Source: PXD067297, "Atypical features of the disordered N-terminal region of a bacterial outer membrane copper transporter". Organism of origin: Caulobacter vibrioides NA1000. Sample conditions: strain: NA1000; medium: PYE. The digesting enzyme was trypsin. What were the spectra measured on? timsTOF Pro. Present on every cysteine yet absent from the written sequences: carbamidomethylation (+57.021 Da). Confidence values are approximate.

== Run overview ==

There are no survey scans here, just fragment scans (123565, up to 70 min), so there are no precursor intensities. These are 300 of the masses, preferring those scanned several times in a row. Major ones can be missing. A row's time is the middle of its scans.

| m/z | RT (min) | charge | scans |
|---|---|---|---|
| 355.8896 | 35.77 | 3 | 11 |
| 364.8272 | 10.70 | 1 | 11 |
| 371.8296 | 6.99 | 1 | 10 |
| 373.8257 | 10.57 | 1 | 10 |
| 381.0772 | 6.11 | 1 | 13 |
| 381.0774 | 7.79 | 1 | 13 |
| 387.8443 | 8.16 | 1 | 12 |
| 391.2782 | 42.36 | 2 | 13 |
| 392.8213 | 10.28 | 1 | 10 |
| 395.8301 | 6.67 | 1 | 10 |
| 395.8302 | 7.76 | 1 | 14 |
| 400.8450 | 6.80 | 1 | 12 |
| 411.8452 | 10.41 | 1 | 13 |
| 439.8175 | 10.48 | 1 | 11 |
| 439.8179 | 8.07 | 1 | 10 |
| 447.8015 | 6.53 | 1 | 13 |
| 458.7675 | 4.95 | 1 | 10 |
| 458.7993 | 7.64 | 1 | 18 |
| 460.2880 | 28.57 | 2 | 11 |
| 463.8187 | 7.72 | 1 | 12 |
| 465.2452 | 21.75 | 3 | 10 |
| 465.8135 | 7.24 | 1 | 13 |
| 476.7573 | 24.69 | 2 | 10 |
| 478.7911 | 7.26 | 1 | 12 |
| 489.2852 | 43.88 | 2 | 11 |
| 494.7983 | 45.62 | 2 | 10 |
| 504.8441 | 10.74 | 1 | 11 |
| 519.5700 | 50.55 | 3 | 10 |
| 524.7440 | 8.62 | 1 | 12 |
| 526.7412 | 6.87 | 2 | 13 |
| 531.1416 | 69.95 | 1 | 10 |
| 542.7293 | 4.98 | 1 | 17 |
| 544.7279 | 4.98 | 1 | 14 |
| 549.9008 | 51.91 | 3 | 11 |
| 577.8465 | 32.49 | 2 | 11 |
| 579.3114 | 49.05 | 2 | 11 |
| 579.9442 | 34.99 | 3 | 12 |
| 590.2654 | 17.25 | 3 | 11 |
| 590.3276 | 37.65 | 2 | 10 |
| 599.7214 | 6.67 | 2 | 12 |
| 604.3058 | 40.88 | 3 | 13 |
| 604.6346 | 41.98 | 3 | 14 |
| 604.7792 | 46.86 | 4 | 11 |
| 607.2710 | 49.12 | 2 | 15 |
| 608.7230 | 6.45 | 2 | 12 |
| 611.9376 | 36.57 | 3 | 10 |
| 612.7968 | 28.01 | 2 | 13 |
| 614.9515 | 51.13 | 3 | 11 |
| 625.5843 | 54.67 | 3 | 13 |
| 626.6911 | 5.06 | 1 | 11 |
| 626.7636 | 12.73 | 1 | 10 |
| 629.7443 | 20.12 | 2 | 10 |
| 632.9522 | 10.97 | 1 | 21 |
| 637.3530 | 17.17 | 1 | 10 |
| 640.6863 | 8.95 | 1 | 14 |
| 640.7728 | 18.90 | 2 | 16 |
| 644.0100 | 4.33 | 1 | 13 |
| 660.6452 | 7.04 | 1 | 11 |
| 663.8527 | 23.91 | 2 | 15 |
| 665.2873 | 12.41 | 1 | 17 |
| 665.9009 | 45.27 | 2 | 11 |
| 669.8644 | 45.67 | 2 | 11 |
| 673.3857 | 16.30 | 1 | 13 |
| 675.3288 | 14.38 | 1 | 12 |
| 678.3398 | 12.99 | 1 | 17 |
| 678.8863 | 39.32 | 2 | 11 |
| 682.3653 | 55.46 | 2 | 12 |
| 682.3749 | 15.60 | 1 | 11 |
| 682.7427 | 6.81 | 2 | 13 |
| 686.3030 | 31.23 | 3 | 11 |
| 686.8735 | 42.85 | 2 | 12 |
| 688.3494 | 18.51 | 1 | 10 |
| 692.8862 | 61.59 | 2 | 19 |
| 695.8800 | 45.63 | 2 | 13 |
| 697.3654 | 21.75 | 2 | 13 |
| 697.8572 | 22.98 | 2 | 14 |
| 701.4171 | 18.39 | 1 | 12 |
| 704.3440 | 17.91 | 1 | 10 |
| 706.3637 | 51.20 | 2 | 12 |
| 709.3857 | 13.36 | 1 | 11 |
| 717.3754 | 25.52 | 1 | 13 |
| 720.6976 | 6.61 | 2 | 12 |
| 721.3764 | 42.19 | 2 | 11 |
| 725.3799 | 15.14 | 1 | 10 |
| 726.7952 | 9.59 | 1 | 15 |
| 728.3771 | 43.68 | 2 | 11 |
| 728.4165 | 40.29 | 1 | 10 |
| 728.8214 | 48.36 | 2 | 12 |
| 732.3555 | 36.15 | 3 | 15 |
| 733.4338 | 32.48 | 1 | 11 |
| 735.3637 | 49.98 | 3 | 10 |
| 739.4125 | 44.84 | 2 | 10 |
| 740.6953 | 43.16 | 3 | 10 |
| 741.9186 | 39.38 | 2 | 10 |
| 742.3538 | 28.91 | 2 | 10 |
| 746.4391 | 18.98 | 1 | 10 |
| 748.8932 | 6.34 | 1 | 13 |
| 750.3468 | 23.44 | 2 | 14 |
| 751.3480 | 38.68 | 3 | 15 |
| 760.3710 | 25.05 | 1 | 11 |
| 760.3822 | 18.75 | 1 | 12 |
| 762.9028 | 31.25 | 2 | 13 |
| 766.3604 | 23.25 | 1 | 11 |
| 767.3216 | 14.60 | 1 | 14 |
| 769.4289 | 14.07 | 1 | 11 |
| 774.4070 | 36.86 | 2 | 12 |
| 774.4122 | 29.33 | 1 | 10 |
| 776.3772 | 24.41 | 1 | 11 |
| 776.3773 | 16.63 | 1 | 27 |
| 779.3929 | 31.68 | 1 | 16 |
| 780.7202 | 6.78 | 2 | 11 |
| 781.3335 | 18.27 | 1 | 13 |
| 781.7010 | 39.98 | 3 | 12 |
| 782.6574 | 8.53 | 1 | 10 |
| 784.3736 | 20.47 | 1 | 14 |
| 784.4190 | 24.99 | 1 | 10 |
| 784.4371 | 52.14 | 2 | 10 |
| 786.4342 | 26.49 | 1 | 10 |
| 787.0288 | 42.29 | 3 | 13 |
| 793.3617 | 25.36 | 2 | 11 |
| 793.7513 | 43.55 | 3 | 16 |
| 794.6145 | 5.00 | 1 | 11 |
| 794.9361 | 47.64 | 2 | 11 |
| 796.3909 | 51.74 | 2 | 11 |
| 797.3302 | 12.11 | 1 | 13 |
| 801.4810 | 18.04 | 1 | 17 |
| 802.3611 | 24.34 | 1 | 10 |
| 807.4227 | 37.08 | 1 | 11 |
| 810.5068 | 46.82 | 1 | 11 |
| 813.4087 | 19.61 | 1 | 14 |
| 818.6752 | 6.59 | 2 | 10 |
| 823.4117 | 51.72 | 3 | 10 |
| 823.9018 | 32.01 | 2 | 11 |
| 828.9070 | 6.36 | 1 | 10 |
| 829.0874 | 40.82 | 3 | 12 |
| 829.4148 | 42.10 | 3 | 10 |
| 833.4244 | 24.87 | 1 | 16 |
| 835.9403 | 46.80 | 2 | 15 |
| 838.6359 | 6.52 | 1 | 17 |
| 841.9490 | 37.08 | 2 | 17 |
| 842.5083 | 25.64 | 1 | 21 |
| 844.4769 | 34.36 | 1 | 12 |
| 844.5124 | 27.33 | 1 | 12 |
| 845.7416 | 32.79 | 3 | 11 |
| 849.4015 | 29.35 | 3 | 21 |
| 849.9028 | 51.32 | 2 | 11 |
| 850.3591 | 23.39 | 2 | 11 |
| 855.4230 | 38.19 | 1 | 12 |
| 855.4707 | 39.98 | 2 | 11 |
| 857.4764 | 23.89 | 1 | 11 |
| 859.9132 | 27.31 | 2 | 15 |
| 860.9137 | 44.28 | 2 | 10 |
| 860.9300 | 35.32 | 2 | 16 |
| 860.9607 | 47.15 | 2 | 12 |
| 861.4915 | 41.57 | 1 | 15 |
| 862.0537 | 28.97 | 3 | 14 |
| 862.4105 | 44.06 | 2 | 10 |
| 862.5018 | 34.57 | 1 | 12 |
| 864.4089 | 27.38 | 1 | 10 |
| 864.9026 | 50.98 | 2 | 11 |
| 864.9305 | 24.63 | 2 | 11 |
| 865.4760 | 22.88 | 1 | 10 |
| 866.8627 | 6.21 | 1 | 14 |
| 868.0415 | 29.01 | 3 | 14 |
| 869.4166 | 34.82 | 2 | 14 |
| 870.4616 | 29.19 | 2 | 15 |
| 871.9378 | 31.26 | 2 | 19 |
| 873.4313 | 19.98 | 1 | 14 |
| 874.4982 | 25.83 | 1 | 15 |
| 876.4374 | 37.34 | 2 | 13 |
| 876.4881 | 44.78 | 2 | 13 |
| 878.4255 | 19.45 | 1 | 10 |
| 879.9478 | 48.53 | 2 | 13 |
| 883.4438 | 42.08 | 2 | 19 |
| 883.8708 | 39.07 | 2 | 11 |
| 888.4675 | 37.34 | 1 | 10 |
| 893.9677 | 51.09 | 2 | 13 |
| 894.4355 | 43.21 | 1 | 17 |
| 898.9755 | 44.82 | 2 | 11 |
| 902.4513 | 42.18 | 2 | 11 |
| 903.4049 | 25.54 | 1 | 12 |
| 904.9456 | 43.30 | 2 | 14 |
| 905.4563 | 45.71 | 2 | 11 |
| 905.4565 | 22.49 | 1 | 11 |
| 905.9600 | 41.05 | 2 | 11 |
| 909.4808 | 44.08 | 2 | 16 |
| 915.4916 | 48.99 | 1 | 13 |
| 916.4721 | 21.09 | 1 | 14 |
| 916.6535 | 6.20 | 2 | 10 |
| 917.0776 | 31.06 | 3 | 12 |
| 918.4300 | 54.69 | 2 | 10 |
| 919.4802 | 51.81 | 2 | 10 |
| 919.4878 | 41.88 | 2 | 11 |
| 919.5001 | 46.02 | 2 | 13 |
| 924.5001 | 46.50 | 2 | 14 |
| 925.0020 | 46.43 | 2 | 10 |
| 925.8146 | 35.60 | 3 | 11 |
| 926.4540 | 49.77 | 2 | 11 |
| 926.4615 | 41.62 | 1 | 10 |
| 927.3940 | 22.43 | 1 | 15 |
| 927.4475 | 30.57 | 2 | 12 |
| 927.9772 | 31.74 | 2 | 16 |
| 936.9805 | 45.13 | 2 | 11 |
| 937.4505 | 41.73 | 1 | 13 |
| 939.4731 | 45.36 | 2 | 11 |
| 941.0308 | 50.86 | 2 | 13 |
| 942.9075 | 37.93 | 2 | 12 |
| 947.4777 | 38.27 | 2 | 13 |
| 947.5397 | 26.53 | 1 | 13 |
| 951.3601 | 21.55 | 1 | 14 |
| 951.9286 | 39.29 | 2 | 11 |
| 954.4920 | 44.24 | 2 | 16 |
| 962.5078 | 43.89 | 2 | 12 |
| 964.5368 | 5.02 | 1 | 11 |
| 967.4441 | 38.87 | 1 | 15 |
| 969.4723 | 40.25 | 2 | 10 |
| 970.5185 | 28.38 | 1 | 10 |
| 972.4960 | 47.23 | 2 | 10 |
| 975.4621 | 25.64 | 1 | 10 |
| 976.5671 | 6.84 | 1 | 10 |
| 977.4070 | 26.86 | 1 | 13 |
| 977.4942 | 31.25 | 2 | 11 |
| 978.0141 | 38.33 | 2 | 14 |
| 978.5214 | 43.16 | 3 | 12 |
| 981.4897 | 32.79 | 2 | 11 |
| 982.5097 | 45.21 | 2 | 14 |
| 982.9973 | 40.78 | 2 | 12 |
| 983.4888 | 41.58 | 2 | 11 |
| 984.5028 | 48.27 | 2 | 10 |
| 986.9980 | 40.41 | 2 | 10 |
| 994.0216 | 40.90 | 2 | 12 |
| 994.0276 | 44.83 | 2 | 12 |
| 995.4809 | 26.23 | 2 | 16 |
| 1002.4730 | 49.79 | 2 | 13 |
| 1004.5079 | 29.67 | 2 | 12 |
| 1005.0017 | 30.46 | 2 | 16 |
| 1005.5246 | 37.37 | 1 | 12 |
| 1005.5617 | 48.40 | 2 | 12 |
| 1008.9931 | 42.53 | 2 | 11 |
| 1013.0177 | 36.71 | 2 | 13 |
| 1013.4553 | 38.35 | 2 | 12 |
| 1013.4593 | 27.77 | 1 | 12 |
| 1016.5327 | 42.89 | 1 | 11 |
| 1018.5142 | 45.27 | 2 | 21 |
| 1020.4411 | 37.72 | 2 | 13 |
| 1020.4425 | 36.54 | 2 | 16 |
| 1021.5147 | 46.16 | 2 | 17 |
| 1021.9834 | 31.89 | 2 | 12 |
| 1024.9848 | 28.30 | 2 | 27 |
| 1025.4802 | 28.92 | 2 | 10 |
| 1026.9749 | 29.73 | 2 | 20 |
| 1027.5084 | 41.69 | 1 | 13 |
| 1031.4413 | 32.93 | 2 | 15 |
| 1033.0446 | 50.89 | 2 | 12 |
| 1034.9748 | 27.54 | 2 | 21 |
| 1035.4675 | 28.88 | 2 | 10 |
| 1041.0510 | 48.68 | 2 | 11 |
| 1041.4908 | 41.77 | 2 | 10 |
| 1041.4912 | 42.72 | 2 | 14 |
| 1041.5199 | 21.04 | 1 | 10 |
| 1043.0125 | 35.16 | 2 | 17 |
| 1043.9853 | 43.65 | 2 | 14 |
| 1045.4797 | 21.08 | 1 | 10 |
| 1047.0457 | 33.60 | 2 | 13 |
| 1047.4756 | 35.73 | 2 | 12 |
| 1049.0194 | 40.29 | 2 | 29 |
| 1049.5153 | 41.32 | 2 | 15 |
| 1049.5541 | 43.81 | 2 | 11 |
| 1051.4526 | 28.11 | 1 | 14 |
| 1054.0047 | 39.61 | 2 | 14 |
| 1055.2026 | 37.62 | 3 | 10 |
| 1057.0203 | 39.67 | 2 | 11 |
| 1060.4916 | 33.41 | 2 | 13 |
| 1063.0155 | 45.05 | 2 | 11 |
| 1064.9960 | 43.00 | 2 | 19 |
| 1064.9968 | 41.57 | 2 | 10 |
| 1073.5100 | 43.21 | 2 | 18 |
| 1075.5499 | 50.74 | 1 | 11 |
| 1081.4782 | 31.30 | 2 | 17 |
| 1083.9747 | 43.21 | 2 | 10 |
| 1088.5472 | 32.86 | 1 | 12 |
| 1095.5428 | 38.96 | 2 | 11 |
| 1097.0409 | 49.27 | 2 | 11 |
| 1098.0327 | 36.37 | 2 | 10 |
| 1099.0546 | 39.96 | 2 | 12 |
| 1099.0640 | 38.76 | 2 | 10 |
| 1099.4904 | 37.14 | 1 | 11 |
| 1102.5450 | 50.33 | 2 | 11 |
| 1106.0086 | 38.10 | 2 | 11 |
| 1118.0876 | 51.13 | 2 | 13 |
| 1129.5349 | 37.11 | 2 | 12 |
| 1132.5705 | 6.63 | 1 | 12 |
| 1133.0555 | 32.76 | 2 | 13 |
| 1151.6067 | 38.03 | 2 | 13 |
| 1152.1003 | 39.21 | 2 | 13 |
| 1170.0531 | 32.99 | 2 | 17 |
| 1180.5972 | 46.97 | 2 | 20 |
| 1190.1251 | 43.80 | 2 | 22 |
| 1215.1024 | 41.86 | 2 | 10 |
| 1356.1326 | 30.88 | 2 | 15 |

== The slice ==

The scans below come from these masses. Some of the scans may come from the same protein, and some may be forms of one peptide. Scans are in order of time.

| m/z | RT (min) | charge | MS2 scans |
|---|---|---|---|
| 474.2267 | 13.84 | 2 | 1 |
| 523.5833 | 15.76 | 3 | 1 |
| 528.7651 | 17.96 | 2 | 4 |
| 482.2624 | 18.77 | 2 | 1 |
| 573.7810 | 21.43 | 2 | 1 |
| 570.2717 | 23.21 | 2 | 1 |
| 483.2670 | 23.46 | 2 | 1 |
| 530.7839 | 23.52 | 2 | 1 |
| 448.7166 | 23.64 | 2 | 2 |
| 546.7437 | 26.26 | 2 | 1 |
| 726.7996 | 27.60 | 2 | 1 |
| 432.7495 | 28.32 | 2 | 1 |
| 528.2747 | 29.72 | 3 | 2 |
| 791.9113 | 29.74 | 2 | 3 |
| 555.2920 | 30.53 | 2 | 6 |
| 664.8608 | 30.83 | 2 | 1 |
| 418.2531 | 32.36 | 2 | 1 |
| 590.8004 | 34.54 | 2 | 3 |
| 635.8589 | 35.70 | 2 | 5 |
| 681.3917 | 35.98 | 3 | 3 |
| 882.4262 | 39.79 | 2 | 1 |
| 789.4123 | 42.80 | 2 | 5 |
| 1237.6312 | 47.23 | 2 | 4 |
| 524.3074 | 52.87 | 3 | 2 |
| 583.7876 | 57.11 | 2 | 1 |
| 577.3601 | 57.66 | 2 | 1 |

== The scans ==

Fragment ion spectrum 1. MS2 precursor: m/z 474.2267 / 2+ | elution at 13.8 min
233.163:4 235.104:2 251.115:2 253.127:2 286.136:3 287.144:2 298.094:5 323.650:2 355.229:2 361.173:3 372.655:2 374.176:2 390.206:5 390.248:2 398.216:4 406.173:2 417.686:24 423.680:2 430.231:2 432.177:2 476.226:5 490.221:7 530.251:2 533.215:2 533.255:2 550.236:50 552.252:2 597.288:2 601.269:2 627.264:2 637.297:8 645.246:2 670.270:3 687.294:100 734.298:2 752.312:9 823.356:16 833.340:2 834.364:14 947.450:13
Peak annotations: y3+ (390.206), y4+ (550.236), y5+ (687.294), y6+ (834.364), y6++ (417.686), b3+ (398.216), y4-NH3+ (533.215), y5-NH3+ (670.270), b5-H2O+ (627.264), a2+ (233.163), parent+ (947.450), HC internal (298.094)
Sequence: IFHCSQR - firm
From: Old yellow enzyme (OYE)-family NADH:flavin oxidoreductase (CCNA_02213, A0A0H3C8H7)

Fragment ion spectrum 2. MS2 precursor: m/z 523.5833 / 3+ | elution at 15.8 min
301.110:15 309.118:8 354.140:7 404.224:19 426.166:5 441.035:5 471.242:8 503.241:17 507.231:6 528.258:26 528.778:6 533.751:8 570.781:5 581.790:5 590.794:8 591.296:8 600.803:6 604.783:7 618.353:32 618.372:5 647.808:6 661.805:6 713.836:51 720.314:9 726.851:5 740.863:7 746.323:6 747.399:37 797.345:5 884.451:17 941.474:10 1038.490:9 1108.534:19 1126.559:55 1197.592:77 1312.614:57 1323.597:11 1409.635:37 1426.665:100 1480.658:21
Peak annotations: y4+ (404.224), y6+ (618.353), y7+ (747.399), y8+ (884.451), y9+ (941.474), y9++ (471.242), y10++ (528.258), y11+ (1126.559), y12+ (1197.592), y13+ (1312.614), y14+ (1426.665), y14++ (713.836), b14+ (1323.597), y10-NH3+ (1038.490), y11-H2O+ (1108.534), y12-NH3++ (590.794), y13-H2O++ (647.808), y14-NH3+ (1409.635), y15-NH3+ (1480.658), b4-H2O+ (354.140), b5-NH3+ (426.166), AND internal (301.110), y12-NH3++ 13C (591.296)
Sequence: AANDAANGHETLTGAR - firm
From: Probable glycine dehydrogenase (decarboxylating) subunit 2 (gcvPB, Q9A354)

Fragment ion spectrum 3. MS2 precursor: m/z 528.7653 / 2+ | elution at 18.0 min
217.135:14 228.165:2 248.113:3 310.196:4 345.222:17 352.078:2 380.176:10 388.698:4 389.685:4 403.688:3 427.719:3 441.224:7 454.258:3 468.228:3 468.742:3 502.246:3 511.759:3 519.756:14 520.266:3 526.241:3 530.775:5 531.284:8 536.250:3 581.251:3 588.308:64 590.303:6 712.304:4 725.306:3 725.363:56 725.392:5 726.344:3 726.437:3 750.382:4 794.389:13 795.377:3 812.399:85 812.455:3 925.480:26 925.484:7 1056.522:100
Peak annotations: y3+ (345.222), y5+ (531.284), y6+ (588.308), y7+ (725.363), y8+ (812.399), y9+ (925.484), b5+ (526.241), b7+ (712.304), y8-H2O+ (794.389), y8-NH3+ (795.377), a2+ (217.135), parent-H2O++ (519.756), parent+ (1056.522)
Sequence: MLSHGADGLR - firm
From: Probable glycine dehydrogenase (decarboxylating) subunit 2 (gcvPB, Q9A354)

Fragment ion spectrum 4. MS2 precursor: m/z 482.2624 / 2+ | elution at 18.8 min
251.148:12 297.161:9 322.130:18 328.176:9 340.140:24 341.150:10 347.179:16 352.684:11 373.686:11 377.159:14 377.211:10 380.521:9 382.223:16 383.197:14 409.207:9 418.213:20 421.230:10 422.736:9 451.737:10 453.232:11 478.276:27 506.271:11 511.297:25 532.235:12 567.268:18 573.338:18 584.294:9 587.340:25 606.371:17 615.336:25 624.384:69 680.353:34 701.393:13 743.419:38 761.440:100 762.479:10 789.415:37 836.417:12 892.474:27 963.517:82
Peak annotations: y4+ (511.297), y5+ (624.384), y6+ (761.440), y7+ (892.474), b3+ (340.140), b4+ (453.232), b5+ (567.268), b6+ (680.353), b7++ (409.207), b3-H2O+ (322.130), parent+ (963.517), HINL internal (478.276)
Sequence: AMHINLHK - firm
From: Probable glycine dehydrogenase (decarboxylating) subunit 2 (gcvPB, Q9A354)

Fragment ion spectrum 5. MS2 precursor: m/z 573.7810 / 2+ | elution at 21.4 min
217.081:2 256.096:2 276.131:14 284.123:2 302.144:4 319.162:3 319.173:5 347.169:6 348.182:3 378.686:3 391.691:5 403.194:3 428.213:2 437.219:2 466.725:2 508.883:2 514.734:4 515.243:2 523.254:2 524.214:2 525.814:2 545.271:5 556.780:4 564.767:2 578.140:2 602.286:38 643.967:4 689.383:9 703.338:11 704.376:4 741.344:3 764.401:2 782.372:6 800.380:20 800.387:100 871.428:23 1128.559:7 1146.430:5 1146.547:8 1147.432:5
Peak annotations: y6+ (602.286), y7+ (703.338), y8+ (800.387), y9+ (871.428), b3+ (276.131), b4+ (347.169), b6+ (545.271), y8-H2O+ (782.372), y8-H2O++ (391.691), a4+ (319.173), parent-H2O++ (564.767), parent+ (1146.547)
Sequence: AGFAPTPGSADR - good
From: Glutathione S-transferase (CCNA_01602, A0A0H3C8D0)

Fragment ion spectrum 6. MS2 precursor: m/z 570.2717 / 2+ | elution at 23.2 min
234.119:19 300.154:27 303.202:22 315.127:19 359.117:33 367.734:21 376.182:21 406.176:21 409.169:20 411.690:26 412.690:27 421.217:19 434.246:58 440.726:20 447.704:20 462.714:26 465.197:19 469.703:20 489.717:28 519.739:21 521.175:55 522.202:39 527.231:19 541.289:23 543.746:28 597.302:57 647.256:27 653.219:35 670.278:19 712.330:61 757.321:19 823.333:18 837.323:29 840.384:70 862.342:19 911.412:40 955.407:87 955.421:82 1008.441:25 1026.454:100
Peak annotations: y3+ (303.202), y4+ (434.246), y5+ (597.302), y6+ (712.330), y7+ (840.384), y8+ (955.421), y9+ (1026.454), b3+ (300.154), y7-H2O++ (411.690), y8-NH3++ (469.703), y9-H2O+ (1008.441), ADQ internal (315.127), DQD internal (359.117)
Sequence: LADQDYMVGK - firm
From: Glutathione S-transferase (CCNA_01602, A0A0H3C8D0)

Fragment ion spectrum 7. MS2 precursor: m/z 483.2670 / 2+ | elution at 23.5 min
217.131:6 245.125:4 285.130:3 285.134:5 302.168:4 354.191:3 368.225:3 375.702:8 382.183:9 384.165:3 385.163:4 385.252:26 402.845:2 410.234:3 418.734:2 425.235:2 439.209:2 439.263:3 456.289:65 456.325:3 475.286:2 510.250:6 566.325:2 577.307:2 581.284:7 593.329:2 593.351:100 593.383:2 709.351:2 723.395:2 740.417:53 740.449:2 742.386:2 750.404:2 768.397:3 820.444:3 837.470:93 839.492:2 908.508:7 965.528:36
Peak annotations: y3+ (385.252), y4+ (456.289), y5+ (593.351), y6+ (740.417), y7+ (837.470), y8+ (908.508), b5+ (510.250), b6+ (581.284), y3-NH3+ (368.225), y4-NH3+ (439.263), y6-NH3+ (723.395), y7-NH3+ (820.444), parent+ (965.528), FH internal (285.134), PFH internal (382.183)
Sequence: GAPFHAPLR - firm
From: Probable glycine dehydrogenase (decarboxylating) subunit 2 (gcvPB, Q9A354)

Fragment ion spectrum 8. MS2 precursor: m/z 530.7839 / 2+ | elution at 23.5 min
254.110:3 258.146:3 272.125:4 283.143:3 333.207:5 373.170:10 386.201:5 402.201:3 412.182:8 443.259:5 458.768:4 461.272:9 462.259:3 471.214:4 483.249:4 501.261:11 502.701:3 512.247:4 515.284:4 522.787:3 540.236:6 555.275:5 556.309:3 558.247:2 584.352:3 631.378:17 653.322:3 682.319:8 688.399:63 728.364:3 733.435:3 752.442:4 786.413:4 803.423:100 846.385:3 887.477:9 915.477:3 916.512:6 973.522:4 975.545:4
Peak annotations: y3+ (333.207), y4+ (461.272), y6+ (631.378), y7+ (688.399), y8+ (803.423), y9+ (916.512), y10+ (973.522), b3+ (258.146), b4+ (373.170), b8+ (728.364), y4-H2O+ (443.259), y5-NH3+ (515.284), y8-NH3+ (786.413), b5-H2O+ (412.182), DGV internal (272.125), VAQS internal (386.201)
Sequence: SGLDGVAQSVK - firm
From: DUF1285 domain-containing protein (CCNA_00411, A0A0H3C596)

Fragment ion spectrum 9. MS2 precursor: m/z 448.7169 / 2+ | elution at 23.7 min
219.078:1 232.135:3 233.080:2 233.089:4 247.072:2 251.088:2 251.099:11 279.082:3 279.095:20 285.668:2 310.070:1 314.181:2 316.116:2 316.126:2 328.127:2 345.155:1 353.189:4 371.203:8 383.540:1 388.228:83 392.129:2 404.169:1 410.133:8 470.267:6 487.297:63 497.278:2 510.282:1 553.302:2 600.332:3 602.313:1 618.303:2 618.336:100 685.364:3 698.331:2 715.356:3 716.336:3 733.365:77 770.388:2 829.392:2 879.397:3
Peak annotations: y2+ (232.135), y4+ (388.228), y5+ (487.297), y6+ (618.336), y7+ (733.365), b2+ (279.095), b3+ (410.133), y3-NH3+ (314.181), y4-NH3+ (371.203), y5-NH3+ (470.267), y7-H2O+ (715.356), y7-NH3+ (716.336), b3-H2O+ (392.129), a2+ (251.099), DM-CO internal (219.078), DM internal (247.072)
Sequence: YDMVGVGR - firm
From: Old yellow enzyme (OYE)-family NADH:flavin oxidoreductase (CCNA_02213, A0A0H3C8H7)

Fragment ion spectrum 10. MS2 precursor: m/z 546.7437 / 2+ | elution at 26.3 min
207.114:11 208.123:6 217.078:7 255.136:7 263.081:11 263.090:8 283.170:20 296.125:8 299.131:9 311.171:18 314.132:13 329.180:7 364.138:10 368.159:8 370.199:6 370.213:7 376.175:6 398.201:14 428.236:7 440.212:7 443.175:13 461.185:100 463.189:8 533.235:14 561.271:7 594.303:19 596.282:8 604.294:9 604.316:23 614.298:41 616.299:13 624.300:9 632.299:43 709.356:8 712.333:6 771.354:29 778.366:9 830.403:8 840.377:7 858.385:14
Peak annotations: y2+ (263.090), y3+ (364.138), y4+ (461.185), y8+ (771.354), y9+ (858.385), b6+ (533.235), b7+ (632.299), b9+ (830.403), y4-H2O+ (443.175), y9-H2O+ (840.377), b7-H2O+ (614.298), a2+ (207.114), PGGV internal (311.171)
Sequence: SFSPGGVPTDE - firm
From: Old yellow enzyme (OYE)-family NADH:flavin oxidoreductase (CCNA_02213, A0A0H3C8H7)

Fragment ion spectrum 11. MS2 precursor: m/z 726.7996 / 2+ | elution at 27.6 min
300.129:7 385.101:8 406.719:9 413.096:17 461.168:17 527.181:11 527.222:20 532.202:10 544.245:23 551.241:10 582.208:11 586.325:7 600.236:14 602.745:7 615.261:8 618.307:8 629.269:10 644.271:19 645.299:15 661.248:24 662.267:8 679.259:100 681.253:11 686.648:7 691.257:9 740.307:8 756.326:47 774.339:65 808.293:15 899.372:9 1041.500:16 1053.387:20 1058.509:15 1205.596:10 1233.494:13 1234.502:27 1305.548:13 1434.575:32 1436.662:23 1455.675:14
Peak annotations: y5+ (582.208), y6+ (679.259), y7+ (808.293), b4+ (300.129), b6+ (544.245), b7+ (645.299), b8+ (774.339), b12+ (1234.502), b13+ (1305.548), y6-CH4SO+ (615.261), y6-H2O+ (661.248), b6-NH3+ (527.222), b8-H2O+ (756.326), PM[Oxidation]TD internal (461.168), PM[Oxidation]TDA internal (532.202)
Sequence: AGGNPFTEPM[Oxidation]TDAE - firm
From: Old yellow enzyme (OYE)-family NADH:flavin oxidoreductase (CCNA_02213, A0A0H3C8H7)

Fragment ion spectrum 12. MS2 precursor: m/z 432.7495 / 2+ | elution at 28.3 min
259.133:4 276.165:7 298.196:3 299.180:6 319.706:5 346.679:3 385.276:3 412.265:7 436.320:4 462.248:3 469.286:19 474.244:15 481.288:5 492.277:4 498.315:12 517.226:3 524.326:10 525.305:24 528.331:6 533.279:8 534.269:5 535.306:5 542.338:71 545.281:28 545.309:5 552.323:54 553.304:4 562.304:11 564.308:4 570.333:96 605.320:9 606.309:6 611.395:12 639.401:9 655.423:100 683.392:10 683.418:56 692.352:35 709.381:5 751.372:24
Peak annotations: b3+ (299.180), b4+ (412.265), b5+ (469.286), b6+ (570.333), b7+ (683.418), b6-H2O+ (552.323), b6-NH3+ (553.304), a6+ (542.338), a7+ (655.423)
Sequence: RAALGTLY - good
From: Old yellow enzyme (OYE)-family NADH:flavin oxidoreductase (CCNA_02213, A0A0H3C8H7)

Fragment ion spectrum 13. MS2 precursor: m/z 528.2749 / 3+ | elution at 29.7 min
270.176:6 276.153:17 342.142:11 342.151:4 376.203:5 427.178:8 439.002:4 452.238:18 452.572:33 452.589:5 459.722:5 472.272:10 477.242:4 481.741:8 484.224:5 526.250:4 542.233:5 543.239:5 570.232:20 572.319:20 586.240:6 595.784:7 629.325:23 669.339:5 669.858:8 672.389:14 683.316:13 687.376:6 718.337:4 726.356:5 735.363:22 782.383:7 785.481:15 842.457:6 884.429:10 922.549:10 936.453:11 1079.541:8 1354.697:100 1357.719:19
Peak annotations: y2+ (276.153), y4+ (472.272), y6+ (672.389), y7+ (785.481), y11++ (629.325), y12+ (1354.697), y12+++ (452.238), y13++ (735.363), y12-NH3++ (669.339), y13-H2O++ (726.356), PDGYH internal (570.232), PDGYHL internal (683.316)
Sequence: LDPDGYHLVTPVEK - firm
From: DUF1285 domain-containing protein (CCNA_00411, A0A0H3C596)

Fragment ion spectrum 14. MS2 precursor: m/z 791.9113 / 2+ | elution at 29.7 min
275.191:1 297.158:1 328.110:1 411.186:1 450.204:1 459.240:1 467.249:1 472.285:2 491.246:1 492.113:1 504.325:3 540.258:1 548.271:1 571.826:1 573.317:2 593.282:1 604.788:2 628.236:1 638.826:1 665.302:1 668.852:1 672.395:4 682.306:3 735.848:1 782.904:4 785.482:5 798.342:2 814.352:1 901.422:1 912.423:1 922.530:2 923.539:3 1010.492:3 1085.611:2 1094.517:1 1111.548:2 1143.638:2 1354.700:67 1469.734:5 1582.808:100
Same neutral mass as scan 13, at another charge and at about the same time. The peaks in common include scan 13's y6+, y7+ and y12+.
Peak annotations: y4+ (472.285), y5+ (573.317), y6+ (672.395), y7+ (785.482), y8+ (922.530), y9+ (1085.611), y12+ (1354.700), y13+ (1469.734), b7+ (798.342), b9+ (1010.492), b10+ (1111.548), y12-H2O++ (668.852), parent-H2O++ (782.904), parent+ (1582.808)
Sequence: LDPDGYHLVTPVEK - firm
From: DUF1285 domain-containing protein (CCNA_00411, A0A0H3C596)

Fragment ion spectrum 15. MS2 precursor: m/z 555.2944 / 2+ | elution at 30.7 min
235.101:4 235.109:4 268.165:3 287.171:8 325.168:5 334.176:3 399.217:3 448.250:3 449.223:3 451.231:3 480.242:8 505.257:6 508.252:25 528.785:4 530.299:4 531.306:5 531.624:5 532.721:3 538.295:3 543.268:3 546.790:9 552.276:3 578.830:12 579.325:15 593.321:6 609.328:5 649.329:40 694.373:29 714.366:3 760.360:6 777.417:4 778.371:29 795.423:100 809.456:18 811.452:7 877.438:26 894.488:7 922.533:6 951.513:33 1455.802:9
Peak annotations: y4+ (480.242), y5+ (593.321), y6+ (694.373), y7+ (795.423), y8+ (894.488), y9+ (951.513), y7-H2O+ (777.417), parent-NH3++ (546.790)
Sequence: GTGVTTLDFAK - firm
From: Probable glycine dehydrogenase (decarboxylating) subunit 2 (gcvPB, Q9A354)

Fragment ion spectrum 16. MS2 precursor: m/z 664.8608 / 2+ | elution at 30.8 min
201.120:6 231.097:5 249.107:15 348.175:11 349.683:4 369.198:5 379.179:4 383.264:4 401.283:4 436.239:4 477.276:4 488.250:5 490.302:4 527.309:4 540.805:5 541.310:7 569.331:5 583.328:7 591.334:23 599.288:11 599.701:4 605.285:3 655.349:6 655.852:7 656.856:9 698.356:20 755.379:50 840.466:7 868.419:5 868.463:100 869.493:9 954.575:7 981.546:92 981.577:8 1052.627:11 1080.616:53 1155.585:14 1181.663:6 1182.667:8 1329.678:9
Peak annotations: y2+ (249.107), y3+ (348.175), b5+ (599.288), b6+ (698.356), b6++ (349.683), b7+ (755.379), b8+ (868.463), b9+ (981.546), b10+ (1080.616), b10++ (540.805), b11+ (1181.663), b11++ (591.334), y2-H2O+ (231.097), y11-NH3+ (1155.585), a8+ (840.466), parent-H2O++ (655.852), VGLI internal (383.264), b11+ 13C (1182.667)
Sequence: RAENQVGLIVTE - firm
From: Old yellow enzyme (OYE)-family NADH:flavin oxidoreductase (CCNA_02213, A0A0H3C8H7)

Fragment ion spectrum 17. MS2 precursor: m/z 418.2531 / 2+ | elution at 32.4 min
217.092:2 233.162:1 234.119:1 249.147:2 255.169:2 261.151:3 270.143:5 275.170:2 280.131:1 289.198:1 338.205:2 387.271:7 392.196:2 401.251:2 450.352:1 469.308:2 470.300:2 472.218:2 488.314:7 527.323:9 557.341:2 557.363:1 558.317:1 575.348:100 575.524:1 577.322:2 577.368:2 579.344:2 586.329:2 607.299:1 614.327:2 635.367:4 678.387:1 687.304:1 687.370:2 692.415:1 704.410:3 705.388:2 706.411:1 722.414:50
Peak annotations: y3+ (387.271), y4+ (488.314), y5+ (575.348), y6+ (722.414), y4-H2O+ (470.300), y5-H2O+ (557.341), y5-NH3+ (558.317), y6-H2O+ (704.410), y6-NH3+ (705.388), a2+ (233.162)
Sequence: LFSTVLR - firm
From: DUF1285 domain-containing protein (CCNA_00411, A0A0H3C596)

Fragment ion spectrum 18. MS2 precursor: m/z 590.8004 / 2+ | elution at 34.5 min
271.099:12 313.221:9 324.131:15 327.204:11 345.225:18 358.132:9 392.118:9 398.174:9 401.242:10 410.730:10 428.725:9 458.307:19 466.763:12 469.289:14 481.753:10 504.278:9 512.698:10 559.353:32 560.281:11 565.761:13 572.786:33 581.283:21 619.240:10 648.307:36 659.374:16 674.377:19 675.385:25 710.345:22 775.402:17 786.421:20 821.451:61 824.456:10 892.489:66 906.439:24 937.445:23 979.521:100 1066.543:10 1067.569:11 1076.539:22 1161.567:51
Peak annotations: y3+ (345.225), y4+ (458.307), y5+ (559.353), y6+ (674.377), y7+ (821.451), y8+ (892.489), y9+ (979.521), y10+ (1066.543), y9-NH3++ (481.753), b3-H2O+ (271.099)
Sequence: NSSAFDTLGLR - firm
From: TetR-family transcriptional regulator (CCNA_02424, A0A0H3C918)

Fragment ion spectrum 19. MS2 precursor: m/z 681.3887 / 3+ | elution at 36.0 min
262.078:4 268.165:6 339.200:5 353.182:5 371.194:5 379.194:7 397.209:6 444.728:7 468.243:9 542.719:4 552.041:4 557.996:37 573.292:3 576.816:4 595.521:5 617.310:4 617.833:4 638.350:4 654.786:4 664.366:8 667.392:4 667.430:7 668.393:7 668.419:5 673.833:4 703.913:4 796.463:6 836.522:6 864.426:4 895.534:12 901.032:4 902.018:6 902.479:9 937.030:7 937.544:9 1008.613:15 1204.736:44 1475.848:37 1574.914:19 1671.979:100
Peak annotations: y6+ (667.430), y7+ (796.463), y8+ (895.534), y9+ (1008.613), y11+ (1204.736), y12++ (667.392), y14+ (1475.848), y15+ (1574.914), y16+ (1671.979), b4+ (371.194), b5+ (468.243), b7+ (638.350), b4-H2O+ (353.182), PVA internal (268.165), PVAA internal (339.200), VAEP internal (397.209)
Sequence: AVAEPVAAEPVLVEPVKAPR - firm
From: Sec-independent protein translocase protein TatB (tatB, B8GX56)

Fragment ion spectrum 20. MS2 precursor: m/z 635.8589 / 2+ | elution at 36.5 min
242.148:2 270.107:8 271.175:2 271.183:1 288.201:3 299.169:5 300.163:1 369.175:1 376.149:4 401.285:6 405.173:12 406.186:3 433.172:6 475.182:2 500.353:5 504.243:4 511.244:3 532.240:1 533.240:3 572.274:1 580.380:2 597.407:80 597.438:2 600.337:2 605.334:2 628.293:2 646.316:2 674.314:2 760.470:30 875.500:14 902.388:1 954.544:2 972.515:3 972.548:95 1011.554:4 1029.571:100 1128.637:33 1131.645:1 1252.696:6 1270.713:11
Peak annotations: y2+ (288.201), y3+ (401.285), y4+ (500.353), y5+ (597.407), y6+ (760.470), y7+ (875.500), y8+ (972.548), y9+ (1029.571), y10+ (1128.637), y11++ (600.337), b3+ (242.148), b4+ (299.169), b6+ (511.244), b7+ (674.314), y2-NH3+ (271.175), y5-NH3+ (580.380), y8-H2O+ (954.544), y9-H2O+ (1011.554), a7+ (646.316), parent+ (1270.713), GPD internal (270.107), VGPD internal (369.175), PDY internal (376.149), GPDY internal (433.172)
Sequence: AAVGPDYPVIIR - firm
From: Old yellow enzyme (OYE)-family NADH:flavin oxidoreductase (CCNA_02213, A0A0H3C8H7)

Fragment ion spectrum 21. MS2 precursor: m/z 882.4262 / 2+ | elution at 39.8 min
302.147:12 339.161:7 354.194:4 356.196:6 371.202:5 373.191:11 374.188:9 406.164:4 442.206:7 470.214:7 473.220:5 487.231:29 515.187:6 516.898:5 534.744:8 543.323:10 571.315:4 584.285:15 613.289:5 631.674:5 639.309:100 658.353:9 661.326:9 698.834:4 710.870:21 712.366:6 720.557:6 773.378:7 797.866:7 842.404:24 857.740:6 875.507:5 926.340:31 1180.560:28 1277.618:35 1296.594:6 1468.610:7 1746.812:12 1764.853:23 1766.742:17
Peak annotations: y5+ (543.323), y6+ (658.353), y7+ (773.378), y10+ (1180.560), y11+ (1277.618), y11++ (639.309), b4+ (373.191), b5+ (487.231), b6+ (584.285)
Sequence: AVMANPPYFDDPSALR - good
From: Methyltransferase (CCNA_02199, A0A0H3C9T1)

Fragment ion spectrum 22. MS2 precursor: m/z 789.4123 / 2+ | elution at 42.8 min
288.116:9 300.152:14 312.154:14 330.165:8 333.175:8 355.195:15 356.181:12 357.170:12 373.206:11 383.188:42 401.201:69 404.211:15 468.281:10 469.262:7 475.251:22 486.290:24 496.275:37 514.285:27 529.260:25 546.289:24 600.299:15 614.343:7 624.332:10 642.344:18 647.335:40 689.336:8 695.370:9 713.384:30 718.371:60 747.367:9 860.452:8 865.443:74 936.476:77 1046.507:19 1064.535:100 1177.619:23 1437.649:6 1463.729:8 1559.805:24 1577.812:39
Peak annotations: y3+ (333.175), y4+ (404.211), y5+ (475.251), y6+ (546.289), y7+ (647.335), y8+ (718.371), y9+ (865.443), y10+ (936.476), y11+ (1064.535), y12+ (1177.619), b3+ (300.152), b4+ (401.201), b5+ (514.285), b6+ (642.344), b7+ (713.384), b8+ (860.452), y6-NH3+ (529.260), y11-H2O+ (1046.507), b4-H2O+ (383.188), b5-H2O+ (496.275), b6-H2O+ (624.332), b7-H2O+ (695.370), a4+ (373.206), a5+ (486.290), parent+ (1577.812), ADT internal (288.116), DTI-H2O internal (312.154), DTI internal (330.165)
Sequence: IADTIQAFATAAADAK - firm
From: Old yellow enzyme (OYE)-family NADH:flavin oxidoreductase (CCNA_02213, A0A0H3C8H7)

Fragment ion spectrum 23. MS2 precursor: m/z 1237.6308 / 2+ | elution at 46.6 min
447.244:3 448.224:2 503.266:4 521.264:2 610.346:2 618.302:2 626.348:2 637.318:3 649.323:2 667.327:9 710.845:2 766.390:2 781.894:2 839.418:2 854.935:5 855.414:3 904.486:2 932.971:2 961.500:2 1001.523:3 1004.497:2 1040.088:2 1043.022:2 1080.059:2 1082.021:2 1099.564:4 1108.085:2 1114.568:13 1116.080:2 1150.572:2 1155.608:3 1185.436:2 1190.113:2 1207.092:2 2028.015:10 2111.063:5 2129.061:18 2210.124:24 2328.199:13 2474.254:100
Peak annotations: y4+ (447.244), y6+ (667.327), y7+ (766.390), b12+ (1150.572), b18++ (854.935), b20++ (932.971), b21+ (2028.015), b22+ (2129.061), b23++ (1114.568), y6-H2O+ (649.323), b22-H2O+ (2111.063), b23-H2O+ (2210.124), parent+ (2474.254)
Sequence: TVLAPTSAHGTNPATAAFVGYTVVE - good
From: Probable glycine dehydrogenase (decarboxylating) subunit 2 (gcvPB, Q9A354)

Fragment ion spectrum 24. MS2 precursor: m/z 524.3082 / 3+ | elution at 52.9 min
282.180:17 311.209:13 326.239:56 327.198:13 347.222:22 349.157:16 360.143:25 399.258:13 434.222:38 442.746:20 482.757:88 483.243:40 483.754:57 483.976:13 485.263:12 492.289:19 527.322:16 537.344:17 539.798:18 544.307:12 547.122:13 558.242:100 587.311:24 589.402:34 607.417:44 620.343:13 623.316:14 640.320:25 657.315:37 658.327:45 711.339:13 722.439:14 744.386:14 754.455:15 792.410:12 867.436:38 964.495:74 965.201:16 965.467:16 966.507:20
Peak annotations: y4+ (558.242), y5+ (657.315), y7+ (867.436), y7++ (434.222), y8+ (964.495), y8++ (482.757), b3+ (282.180), b6+ (607.417), b6-H2O+ (589.402)
Sequence: APLVLLPPLVMHDR - good
From: Methyltransferase (CCNA_02199, A0A0H3C9T1)

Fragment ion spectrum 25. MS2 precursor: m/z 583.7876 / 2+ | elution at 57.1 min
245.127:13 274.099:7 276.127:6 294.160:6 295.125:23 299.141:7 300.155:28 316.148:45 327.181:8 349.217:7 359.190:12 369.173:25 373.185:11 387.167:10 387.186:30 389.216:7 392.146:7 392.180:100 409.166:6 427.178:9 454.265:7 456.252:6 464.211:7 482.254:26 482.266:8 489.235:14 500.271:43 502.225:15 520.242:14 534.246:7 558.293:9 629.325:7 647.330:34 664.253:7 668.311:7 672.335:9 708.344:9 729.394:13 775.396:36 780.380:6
Peak annotations: y2+ (295.125), y3+ (392.180), y4+ (520.242), y6+ (780.380), b3+ (316.148), b4+ (387.186), b5+ (500.271), b6+ (647.330), b7+ (775.396), y4-H2O+ (502.225), b4-H2O+ (369.173), b5-H2O+ (482.266), b6-H2O+ (629.325), a4+ (359.190), PF internal (245.127), LDA internal (300.155), FQP internal (373.185), LFQ internal (389.216)
Sequence: SLDALFQPFE - firm
From: Old yellow enzyme (OYE)-family NADH:flavin oxidoreductase (CCNA_02213, A0A0H3C8H7)

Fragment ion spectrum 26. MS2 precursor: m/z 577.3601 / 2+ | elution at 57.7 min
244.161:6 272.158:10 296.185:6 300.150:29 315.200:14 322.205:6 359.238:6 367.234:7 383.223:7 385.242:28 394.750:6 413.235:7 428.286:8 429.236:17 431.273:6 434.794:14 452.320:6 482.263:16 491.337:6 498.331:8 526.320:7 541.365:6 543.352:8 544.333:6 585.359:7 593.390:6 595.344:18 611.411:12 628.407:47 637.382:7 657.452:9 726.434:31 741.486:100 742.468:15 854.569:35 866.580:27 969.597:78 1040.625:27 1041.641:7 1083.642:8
Peak annotations: y2+ (244.161), y3+ (315.200), y4+ (428.286), y5+ (541.365), y6+ (628.407), y7+ (741.486), y8+ (854.569), y9+ (969.597), y10+ (1040.625), b3+ (300.150), b4+ (413.235), b5+ (526.320), b7+ (726.434), b6-H2O+ (595.344), a3+ (272.158), a4+ (385.242)
Sequence: LADILSLLAPK - firm
From: Methyltransferase (CCNA_02199, A0A0H3C9T1)

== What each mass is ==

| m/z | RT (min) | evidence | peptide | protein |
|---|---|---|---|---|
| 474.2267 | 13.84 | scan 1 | IFHCSQR | Old yellow enzyme (OYE)-family NADH:flavin oxidoreductase (A0A0H3C8H7) |
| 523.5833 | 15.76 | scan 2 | AANDAANGHETLTGAR | gcvPB |
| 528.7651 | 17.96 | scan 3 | MLSHGADGLR | gcvPB |
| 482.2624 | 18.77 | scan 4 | AMHINLHK | gcvPB |
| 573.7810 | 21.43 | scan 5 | AGFAPTPGSADR | Glutathione S-transferase (A0A0H3C8D0) |
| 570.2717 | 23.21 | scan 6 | LADQDYMVGK | Glutathione S-transferase (A0A0H3C8D0) |
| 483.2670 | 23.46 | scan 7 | GAPFHAPLR | gcvPB |
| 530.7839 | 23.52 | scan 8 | SGLDGVAQSVK | DUF1285 domain-containing protein (A0A0H3C596) |
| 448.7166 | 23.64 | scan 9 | YDMVGVGR | Old yellow enzyme (OYE)-family NADH:flavin oxidoreductase (A0A0H3C8H7) |
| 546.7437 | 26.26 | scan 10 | SFSPGGVPTDE | Old yellow enzyme (OYE)-family NADH:flavin oxidoreductase (A0A0H3C8H7) |
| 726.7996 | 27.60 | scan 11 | AGGNPFTEPM[Oxidation]TDAE | Old yellow enzyme (OYE)-family NADH:flavin oxidoreductase (A0A0H3C8H7) |
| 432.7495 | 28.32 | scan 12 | RAALGTLY | Old yellow enzyme (OYE)-family NADH:flavin oxidoreductase (A0A0H3C8H7) |
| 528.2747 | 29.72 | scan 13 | LDPDGYHLVTPVEK | DUF1285 domain-containing protein (A0A0H3C596) |
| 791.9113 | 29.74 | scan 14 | LDPDGYHLVTPVEK | DUF1285 domain-containing protein (A0A0H3C596) |
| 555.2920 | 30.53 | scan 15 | GTGVTTLDFAK | gcvPB |
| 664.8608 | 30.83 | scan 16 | RAENQVGLIVTE | Old yellow enzyme (OYE)-family NADH:flavin oxidoreductase (A0A0H3C8H7) |
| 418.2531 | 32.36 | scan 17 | LFSTVLR | DUF1285 domain-containing protein (A0A0H3C596) |
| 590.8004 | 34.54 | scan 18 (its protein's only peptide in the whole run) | NSSAFDTLGLR | TetR-family transcriptional regulator (A0A0H3C918) (rests on one peptide) |
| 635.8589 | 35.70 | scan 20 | AAVGPDYPVIIR | Old yellow enzyme (OYE)-family NADH:flavin oxidoreductase (A0A0H3C8H7) |
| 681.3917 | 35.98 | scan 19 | AVAEPVAAEPVLVEPVKAPR | tatB |
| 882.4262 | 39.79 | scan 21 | AVMANPPYFDDPSALR | Methyltransferase (A0A0H3C9T1) |
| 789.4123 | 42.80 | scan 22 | IADTIQAFATAAADAK | Old yellow enzyme (OYE)-family NADH:flavin oxidoreductase (A0A0H3C8H7) |
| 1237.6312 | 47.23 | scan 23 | TVLAPTSAHGTNPATAAFVGYTVVE | gcvPB |
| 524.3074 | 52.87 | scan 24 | APLVLLPPLVMHDR | Methyltransferase (A0A0H3C9T1) |
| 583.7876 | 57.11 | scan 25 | SLDALFQPFE | Old yellow enzyme (OYE)-family NADH:flavin oxidoreductase (A0A0H3C8H7) |
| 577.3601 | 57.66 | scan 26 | LADILSLLAPK | Methyltransferase (A0A0H3C9T1) |

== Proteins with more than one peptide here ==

- Scans 1, 9, 10, 11, 12, 16, 20, 22 and 25: 9 peptides of Old yellow enzyme (OYE)-family NADH:flavin oxidoreductase (CCNA_02213, A0A0H3C8H7). These scans cover residues 2-11, 29-39, 47-58, 127-156, 209-220, 254-260, 324-331 and 356-363 of its 363 residues.
- Scans 2, 3, 4, 7, 15 and 23: 6 peptides of Probable glycine dehydrogenase (decarboxylating) subunit 2 (gcvPB, Q9A354). These scans cover residues 12-27, 188-212, 289-296, 369-378, 421-431 and 490-498 of its 524 residues.
- Scans 5 and 6: 2 peptides of Glutathione S-transferase (CCNA_01602, A0A0H3C8D0). These scans cover residues 80-91 and 146-155 of its 212 residues.
- Scans 8, 13, 14 and 17: 3 peptides of DUF1285 domain-containing protein (CCNA_00411, A0A0H3C596). These scans cover residues 8-18 and 64-84 of its 187 residues.
- Scans 21, 24 and 26: 3 peptides of Methyltransferase (CCNA_02199, A0A0H3C9T1). These scans cover residues 116-131, 173-183 and 213-226 of its 247 residues.